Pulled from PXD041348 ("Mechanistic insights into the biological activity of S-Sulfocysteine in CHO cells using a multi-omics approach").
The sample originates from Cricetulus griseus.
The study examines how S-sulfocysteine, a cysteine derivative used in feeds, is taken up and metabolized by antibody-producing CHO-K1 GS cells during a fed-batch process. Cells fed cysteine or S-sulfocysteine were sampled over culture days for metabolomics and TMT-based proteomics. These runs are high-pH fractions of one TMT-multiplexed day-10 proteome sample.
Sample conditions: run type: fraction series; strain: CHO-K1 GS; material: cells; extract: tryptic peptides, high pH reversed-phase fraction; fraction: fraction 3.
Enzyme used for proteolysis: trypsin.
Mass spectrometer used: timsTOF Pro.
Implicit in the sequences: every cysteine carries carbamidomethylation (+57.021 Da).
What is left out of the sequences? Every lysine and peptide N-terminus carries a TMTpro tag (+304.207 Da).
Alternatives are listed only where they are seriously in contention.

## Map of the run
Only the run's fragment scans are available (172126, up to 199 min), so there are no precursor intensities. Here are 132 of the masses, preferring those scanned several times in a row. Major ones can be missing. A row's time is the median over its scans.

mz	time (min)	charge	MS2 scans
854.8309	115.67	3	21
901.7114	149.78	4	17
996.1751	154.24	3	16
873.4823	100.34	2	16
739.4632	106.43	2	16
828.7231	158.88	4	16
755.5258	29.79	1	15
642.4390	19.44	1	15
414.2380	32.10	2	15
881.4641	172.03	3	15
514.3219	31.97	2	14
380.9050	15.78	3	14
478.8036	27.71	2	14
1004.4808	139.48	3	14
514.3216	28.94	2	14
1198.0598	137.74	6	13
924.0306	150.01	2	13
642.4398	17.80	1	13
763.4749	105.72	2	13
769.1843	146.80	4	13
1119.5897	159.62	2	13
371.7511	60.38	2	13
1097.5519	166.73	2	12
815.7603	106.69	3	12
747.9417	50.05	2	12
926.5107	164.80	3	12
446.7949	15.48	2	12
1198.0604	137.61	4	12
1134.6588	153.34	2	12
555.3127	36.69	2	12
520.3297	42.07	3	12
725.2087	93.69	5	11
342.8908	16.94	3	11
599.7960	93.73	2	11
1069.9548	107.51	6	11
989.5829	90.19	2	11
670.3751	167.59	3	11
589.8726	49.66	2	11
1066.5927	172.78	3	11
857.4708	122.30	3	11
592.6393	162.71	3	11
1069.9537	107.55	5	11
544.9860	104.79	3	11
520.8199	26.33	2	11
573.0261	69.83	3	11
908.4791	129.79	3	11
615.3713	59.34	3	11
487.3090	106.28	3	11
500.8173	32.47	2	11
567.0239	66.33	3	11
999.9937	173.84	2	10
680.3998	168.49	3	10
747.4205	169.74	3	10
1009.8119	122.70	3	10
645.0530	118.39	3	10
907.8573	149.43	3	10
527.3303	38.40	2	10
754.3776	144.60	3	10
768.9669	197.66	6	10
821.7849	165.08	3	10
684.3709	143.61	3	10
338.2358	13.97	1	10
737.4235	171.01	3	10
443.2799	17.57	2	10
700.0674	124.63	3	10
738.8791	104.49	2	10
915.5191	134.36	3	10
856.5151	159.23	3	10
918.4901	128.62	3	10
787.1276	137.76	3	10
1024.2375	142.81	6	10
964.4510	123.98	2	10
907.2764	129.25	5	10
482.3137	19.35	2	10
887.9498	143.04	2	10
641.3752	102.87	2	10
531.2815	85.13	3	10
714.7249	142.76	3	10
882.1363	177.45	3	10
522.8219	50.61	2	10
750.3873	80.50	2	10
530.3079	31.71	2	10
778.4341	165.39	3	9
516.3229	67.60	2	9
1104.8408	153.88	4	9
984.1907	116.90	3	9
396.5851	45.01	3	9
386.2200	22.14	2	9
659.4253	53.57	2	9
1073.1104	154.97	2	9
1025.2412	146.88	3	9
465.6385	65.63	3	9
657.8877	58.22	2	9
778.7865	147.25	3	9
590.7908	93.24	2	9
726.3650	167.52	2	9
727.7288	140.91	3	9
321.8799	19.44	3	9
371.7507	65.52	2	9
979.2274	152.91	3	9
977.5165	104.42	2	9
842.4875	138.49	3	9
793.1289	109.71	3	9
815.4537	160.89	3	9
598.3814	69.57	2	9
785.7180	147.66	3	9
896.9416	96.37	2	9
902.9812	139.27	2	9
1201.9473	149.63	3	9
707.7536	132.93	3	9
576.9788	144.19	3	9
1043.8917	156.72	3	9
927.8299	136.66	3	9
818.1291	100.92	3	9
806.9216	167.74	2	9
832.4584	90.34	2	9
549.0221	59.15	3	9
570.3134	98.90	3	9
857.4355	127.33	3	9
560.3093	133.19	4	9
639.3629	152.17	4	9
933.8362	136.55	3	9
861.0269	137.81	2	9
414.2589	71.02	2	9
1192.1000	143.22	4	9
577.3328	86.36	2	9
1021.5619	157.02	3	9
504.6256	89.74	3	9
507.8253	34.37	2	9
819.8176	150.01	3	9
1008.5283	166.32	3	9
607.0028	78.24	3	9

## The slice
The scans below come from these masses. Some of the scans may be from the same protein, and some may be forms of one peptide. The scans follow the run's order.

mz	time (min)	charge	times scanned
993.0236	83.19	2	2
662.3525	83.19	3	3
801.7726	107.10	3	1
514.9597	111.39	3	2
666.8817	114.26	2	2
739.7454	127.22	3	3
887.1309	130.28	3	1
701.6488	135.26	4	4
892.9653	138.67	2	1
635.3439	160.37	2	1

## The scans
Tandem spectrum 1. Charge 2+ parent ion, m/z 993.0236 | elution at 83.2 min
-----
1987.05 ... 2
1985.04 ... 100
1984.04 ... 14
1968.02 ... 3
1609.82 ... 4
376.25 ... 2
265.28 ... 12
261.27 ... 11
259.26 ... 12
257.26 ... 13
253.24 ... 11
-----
Explained peaks: [(1609.82, "y11"), (376.25, "b1"), (1985.04, "p")]
Shortlist:
#1 APENTMQAMQQK [uncertain]

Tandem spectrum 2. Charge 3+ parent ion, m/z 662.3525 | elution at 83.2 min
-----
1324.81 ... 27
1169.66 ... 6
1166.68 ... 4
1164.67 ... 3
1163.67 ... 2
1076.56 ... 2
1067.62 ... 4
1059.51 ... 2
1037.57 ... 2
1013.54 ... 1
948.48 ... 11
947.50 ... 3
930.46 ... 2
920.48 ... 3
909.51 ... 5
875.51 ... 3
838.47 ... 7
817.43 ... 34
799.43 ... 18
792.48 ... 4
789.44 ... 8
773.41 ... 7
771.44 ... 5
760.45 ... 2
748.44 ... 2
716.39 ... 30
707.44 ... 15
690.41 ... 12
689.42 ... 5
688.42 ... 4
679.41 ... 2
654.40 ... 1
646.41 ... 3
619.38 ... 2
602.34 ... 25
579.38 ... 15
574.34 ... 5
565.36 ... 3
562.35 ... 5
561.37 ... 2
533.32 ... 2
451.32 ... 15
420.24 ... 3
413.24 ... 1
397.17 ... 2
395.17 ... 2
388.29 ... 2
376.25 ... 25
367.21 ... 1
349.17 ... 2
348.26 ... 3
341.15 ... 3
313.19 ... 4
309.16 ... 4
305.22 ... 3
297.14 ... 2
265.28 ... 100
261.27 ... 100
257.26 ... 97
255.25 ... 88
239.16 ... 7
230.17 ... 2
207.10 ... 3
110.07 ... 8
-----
Explained peaks: [(451.32, "y1"), (579.38, "y2"), (707.44, "y3"), (838.47, "y4"), (909.51, "y5"), (1037.57, "y6"), (376.25, "b1"), (602.34, "b3"), (716.39, "b4"), (817.43, "b5"), (948.48, "b6"), (561.37, "y2-H2O"), (562.35, "y2-NH3"), (690.41, "y3-NH3"), (799.43, "b5-H2O"), (930.46, "b6-H2O"), (1059.51, "b7-NH3"), (348.26, "a1"), (789.44, "a5"), (920.48, "a6"), (341.15, "int. PEN"), (305.22, "intact tag")]
Shortlist:
#1 APENTMQAMQQK [secure]

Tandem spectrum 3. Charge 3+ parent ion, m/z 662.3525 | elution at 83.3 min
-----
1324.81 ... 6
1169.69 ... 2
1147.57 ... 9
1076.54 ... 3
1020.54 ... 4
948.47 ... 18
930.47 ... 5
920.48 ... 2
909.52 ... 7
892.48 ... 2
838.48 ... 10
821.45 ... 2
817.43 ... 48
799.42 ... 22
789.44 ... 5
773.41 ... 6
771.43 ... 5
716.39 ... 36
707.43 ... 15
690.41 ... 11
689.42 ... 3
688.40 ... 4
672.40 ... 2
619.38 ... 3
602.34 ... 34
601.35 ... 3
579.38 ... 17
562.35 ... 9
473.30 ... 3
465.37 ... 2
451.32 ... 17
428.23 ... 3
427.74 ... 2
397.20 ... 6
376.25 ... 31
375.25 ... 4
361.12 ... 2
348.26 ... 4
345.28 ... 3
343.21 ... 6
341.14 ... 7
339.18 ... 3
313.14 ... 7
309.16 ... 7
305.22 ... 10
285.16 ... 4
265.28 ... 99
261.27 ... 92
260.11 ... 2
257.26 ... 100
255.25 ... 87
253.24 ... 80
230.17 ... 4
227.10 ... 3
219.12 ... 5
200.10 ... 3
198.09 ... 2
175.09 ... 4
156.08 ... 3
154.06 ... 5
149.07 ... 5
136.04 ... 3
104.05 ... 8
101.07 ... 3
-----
Same precursor as scan 2 and at about the same time. The peaks in common include that scan's b4, b5, b6, y1, y2, y3, y4 and y5.
Explained peaks: [(451.32, "y1"), (579.38, "y2"), (707.43, "y3"), (838.48, "y4"), (909.52, "y5"), (376.25, "b1"), (473.30, "b2"), (602.34, "b3"), (716.39, "b4"), (817.43, "b5"), (948.47, "b6"), (1076.54, "b7"), (1147.57, "b8"), (562.35, "y2-NH3"), (689.42, "y3-H2O"), (690.41, "y3-NH3"), (821.45, "y4-NH3"), (892.48, "y5-NH3"), (1020.54, "y6-NH3"), (799.42, "b5-H2O"), (930.47, "b6-H2O"), (348.26, "a1"), (688.40, "a4"), (789.44, "a5"), (920.48, "a6"), (341.14, "int. PEN"), (101.07, "imm Q"), (104.05, "imm M")]
Shortlist:
#1 APENTMQAMQQK [secure]

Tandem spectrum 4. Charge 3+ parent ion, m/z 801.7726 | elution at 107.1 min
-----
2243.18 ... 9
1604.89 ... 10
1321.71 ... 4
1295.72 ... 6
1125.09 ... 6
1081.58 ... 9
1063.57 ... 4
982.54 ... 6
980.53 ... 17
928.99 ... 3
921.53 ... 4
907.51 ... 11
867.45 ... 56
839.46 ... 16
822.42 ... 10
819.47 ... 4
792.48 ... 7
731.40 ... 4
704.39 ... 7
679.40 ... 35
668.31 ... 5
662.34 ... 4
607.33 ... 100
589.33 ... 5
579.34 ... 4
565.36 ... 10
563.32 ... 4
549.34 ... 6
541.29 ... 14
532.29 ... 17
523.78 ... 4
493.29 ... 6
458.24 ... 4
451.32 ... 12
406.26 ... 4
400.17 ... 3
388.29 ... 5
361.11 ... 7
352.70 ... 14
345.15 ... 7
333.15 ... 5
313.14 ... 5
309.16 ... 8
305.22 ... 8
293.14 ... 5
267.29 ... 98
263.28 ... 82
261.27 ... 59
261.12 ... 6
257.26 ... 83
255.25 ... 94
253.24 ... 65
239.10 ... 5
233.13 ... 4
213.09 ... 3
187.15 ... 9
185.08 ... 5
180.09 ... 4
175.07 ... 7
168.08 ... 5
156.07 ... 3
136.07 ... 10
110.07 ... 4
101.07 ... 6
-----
Explained peaks: [(451.32, "y1"), (565.36, "y2"), (679.40, "y3"), (792.48, "y4"), (907.51, "y5"), (493.29, "b2"), (607.33, "b3"), (704.39, "b4"), (867.45, "b5"), (980.53, "b6"), (1081.58, "b7"), (1063.57, "b7-H2O"), (579.34, "a3"), (839.46, "a5")]
Shortlist:
#1 STNPYITLSSQDINNK [secure]

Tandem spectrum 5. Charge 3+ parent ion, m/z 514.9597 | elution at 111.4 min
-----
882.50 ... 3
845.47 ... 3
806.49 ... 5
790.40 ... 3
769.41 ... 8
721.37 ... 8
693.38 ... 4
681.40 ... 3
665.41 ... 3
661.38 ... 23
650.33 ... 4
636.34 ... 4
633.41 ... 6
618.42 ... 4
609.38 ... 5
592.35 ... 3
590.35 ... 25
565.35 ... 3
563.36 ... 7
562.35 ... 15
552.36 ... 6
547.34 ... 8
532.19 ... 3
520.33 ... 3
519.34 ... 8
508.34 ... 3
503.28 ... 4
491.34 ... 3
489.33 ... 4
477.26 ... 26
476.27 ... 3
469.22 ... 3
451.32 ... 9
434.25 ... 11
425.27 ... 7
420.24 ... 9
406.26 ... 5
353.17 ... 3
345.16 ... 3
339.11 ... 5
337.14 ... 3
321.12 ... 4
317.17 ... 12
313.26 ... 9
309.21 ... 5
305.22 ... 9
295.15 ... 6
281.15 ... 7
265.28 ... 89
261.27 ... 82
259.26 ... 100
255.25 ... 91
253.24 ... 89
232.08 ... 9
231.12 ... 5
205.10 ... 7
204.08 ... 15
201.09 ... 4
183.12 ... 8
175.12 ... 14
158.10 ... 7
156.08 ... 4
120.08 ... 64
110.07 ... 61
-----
Explained peaks: [(609.38, "y5"), (769.41, "y6"), (882.50, "y7"), (420.24, "b1"), (477.26, "b2"), (590.35, "b3"), (661.38, "b4"), (295.15, "y2-NH3"), (592.35, "y5-NH3"), (562.35, "a3"), (110.07, "imm H"), (305.22, "intact tag")]
Shortlist:
#1 DGLALCALIHR [secure]

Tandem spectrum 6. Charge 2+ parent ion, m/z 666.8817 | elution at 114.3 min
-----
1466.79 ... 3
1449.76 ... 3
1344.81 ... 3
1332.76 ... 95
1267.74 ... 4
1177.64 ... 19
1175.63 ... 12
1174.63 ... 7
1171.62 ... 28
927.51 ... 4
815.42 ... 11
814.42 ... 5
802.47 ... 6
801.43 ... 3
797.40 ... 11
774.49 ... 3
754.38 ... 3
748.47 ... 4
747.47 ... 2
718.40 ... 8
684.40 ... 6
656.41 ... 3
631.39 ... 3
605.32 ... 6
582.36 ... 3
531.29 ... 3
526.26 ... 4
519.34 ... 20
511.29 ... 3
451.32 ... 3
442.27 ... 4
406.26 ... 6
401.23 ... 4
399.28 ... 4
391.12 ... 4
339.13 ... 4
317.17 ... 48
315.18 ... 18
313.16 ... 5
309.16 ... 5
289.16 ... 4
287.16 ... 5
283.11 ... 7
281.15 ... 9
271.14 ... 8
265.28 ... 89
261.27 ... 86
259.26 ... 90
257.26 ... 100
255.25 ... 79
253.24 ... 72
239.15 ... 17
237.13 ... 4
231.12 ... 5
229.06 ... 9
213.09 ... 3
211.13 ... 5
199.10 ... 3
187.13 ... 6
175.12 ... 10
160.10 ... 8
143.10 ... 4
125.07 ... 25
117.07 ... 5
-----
Explained peaks: [(175.12, "y1"), (289.16, "y2"), (531.29, "y4"), (814.42, "y6"), (927.51, "y7"), (406.26, "b1"), (519.34, "b2"), (802.47, "b4"), (797.40, "y6-NH3"), (774.49, "a4"), (1332.76, "p")]
Shortlist:
#1 TIPWLENR [probable]

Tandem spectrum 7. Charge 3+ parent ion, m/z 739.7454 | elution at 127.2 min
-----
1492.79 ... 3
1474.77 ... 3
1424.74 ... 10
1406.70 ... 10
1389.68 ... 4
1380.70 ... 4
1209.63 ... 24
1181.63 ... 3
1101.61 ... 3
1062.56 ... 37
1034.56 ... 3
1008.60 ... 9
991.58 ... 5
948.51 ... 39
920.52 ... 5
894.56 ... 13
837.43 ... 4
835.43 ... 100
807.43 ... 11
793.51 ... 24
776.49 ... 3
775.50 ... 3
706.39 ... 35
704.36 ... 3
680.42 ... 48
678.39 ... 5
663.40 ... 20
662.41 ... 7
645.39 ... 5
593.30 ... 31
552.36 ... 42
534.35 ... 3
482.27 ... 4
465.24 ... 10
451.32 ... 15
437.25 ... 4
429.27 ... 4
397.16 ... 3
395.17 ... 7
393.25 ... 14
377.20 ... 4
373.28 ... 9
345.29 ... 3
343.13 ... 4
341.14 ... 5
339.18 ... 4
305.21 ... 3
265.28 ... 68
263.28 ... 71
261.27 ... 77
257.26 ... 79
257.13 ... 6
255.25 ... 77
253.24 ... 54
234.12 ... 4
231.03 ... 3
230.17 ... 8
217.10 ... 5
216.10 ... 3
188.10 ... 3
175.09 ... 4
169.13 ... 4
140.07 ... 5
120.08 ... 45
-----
Explained peaks: [(451.32, "y1"), (552.36, "y2"), (680.42, "y3"), (793.51, "y4"), (894.56, "y5"), (1008.60, "y6"), (465.24, "b1"), (593.30, "b2"), (706.39, "b3"), (835.43, "b4"), (948.51, "b5"), (1062.56, "b6"), (1209.63, "b7"), (534.35, "y2-H2O"), (662.41, "y3-H2O"), (663.40, "y3-NH3"), (775.50, "y4-H2O"), (776.49, "y4-NH3"), (1406.70, "b9-H2O"), (437.25, "a1"), (678.39, "a3"), (807.43, "a4"), (920.52, "a5"), (1034.56, "a6"), (1181.63, "a7"), (120.08, "imm F"), (305.21, "intact tag")]
Shortlist:
#1 CQLEINFNTLQTK [secure]

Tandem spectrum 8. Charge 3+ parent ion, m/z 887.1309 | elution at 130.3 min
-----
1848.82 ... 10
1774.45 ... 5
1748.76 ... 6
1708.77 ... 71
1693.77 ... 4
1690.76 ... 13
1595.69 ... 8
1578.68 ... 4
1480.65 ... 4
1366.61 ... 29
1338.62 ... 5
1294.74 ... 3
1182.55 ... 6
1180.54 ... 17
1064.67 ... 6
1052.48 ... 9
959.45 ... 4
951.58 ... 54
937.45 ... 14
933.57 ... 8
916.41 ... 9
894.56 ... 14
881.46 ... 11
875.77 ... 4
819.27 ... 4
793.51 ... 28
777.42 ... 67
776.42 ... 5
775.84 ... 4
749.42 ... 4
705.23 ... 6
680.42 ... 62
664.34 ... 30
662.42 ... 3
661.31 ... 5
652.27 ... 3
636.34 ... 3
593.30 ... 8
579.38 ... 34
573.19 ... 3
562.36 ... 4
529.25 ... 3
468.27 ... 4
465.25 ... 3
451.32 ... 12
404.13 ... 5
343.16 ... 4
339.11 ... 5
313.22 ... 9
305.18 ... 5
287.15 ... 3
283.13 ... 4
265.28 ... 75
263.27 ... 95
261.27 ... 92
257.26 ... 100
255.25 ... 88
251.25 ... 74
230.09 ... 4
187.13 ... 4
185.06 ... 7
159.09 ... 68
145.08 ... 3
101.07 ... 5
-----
Explained peaks: [(451.32, "y1"), (579.38, "y2"), (680.42, "y3"), (793.51, "y4"), (894.56, "y5"), (951.58, "y6"), (1064.67, "y7"), (465.25, "b1"), (593.30, "b2"), (664.34, "b3"), (777.42, "b4"), (937.45, "b5"), (1052.48, "b6"), (1180.54, "b7"), (1366.61, "b8"), (1595.69, "b10"), (1708.77, "b11"), (562.36, "y2-NH3"), (662.42, "y3-H2O"), (933.57, "y6-H2O"), (1578.68, "b10-NH3"), (1690.76, "b11-H2O"), (1748.76, "b12-NH3"), (1848.82, "b13-H2O"), (636.34, "a3"), (1338.62, "a8"), (404.13, "int. CDQ"), (101.07, "imm Q"), (159.09, "imm W")]
Shortlist:
#1 CQAICDQWDNLGTLTQK [probable]

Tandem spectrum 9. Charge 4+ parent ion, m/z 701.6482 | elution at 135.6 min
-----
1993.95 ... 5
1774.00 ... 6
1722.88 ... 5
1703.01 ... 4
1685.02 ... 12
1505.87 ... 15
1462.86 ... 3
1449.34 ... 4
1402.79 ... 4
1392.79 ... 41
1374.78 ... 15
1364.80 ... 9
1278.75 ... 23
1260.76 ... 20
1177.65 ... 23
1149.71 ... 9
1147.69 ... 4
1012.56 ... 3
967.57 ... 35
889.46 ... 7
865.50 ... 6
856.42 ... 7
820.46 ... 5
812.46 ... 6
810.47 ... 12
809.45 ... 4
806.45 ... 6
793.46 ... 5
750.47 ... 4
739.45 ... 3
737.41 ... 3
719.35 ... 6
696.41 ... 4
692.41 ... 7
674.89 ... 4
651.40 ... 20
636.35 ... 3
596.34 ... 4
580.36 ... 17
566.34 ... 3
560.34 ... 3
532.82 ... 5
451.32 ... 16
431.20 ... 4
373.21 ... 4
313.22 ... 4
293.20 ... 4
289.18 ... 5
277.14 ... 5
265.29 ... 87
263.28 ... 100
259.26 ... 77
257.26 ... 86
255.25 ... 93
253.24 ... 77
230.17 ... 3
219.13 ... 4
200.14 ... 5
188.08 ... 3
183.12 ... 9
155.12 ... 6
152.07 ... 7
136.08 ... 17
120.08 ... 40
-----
Explained peaks: [(451.32, "y1"), (580.36, "y2"), (651.40, "y3"), (750.47, "y4"), (865.50, "y5"), (1012.56, "y6"), (967.57, "b3"), (532.82, "b4^2+"), (1278.75, "b6"), (1392.79, "b7"), (1505.87, "b8"), (810.47, "b9^2+"), (1260.76, "b6-H2O"), (1374.78, "b7-H2O"), (1774.00, "b11-H2O"), (1364.80, "a7"), (120.08, "imm F")]
Shortlist:
#1 KDDPLTNLNTAFDVAEK [secure]

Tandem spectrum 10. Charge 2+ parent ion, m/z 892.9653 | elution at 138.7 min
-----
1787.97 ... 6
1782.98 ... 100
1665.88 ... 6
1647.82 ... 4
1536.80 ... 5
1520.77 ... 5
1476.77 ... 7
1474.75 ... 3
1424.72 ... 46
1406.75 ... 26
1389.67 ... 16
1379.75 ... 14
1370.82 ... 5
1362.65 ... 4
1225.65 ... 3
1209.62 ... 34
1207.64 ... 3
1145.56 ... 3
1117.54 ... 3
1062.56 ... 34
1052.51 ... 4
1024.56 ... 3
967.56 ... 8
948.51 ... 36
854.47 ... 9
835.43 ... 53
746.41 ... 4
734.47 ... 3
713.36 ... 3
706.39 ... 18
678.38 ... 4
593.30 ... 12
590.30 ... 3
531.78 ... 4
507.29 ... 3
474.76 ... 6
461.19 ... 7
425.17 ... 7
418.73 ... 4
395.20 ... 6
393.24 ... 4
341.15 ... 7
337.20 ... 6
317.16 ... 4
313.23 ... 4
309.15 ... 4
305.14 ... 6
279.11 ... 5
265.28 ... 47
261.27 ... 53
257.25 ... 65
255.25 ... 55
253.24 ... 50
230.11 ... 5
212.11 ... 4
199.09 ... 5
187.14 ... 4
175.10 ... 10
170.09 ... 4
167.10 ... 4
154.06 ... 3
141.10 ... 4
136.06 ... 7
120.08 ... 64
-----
Compared with scan 7, the neutral mass is about 432.30 Da lighter. Shared peaks include scan 7's b2, b3, b4, b5, b6 and b7.
Explained peaks: [(593.30, "b2"), (706.39, "b3"), (835.43, "b4"), (948.51, "b5"), (1062.56, "b6"), (1209.62, "b7"), (1424.72, "b9"), (230.11, "y2-H2O"), (1520.77, "b10-NH3"), (678.38, "a3"), (120.08, "imm F")]
Shortlist:
#1 CQLEINFNTLQT [secure]

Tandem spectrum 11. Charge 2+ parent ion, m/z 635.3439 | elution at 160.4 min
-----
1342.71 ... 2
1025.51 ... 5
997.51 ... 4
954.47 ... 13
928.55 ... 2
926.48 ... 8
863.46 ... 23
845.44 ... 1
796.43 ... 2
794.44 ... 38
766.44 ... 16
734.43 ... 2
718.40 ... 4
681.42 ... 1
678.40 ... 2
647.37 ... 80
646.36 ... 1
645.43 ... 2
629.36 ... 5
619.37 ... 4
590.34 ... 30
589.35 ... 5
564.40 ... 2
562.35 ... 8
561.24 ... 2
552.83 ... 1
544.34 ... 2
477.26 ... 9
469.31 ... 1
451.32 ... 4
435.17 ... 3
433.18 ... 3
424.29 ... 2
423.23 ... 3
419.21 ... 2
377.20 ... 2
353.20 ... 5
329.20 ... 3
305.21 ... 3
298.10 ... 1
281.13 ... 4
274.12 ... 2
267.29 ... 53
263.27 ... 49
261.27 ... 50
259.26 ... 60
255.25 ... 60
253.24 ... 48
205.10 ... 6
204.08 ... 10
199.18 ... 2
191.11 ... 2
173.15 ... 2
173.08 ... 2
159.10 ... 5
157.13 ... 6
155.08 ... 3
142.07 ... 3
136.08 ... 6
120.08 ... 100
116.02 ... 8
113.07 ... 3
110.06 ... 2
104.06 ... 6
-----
Explained peaks: [(477.26, "b2"), (590.34, "b3"), (647.37, "b4"), (794.44, "b5"), (954.47, "b6"), (1025.51, "b7"), (629.36, "b4-H2O"), (562.35, "a3"), (619.37, "a4"), (766.44, "a5"), (926.48, "a6"), (997.51, "a7"), (120.08, "imm F"), (305.21, "intact tag")]
Shortlist:
#1 DGLGFCALI [probable]

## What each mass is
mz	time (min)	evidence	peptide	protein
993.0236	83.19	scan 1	APENTMQAMQQK (uncertain)	Actn1, if the peptide is right
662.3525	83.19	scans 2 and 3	APENTMQAMQQK	Actn1
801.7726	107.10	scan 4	STNPYITLSSQDINNK	a variant or close relative of Actn1
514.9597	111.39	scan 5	DGLALCALIHR	a variant or close relative of Actn1
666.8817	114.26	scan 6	TIPWLENR	Actn1
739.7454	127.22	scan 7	CQLEINFNTLQTK	Actn1
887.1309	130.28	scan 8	CQAICDQWDNLGTLTQK	a variant or close relative of Actn1
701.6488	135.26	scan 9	KDDPLTNLNTAFDVAEK	Actn1
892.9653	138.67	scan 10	CQLEINFNTLQT	Actn1
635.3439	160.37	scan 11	DGLGFCALI	Actn1

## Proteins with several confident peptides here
- Scans 2, 3, 4, 5, 6, 7, 8, 9, 10 and 11: 9 peptides of Actinin, alpha 1 (Actn1, A0A8C2M8H1) or of its close relatives. Scan 1 may belong here too.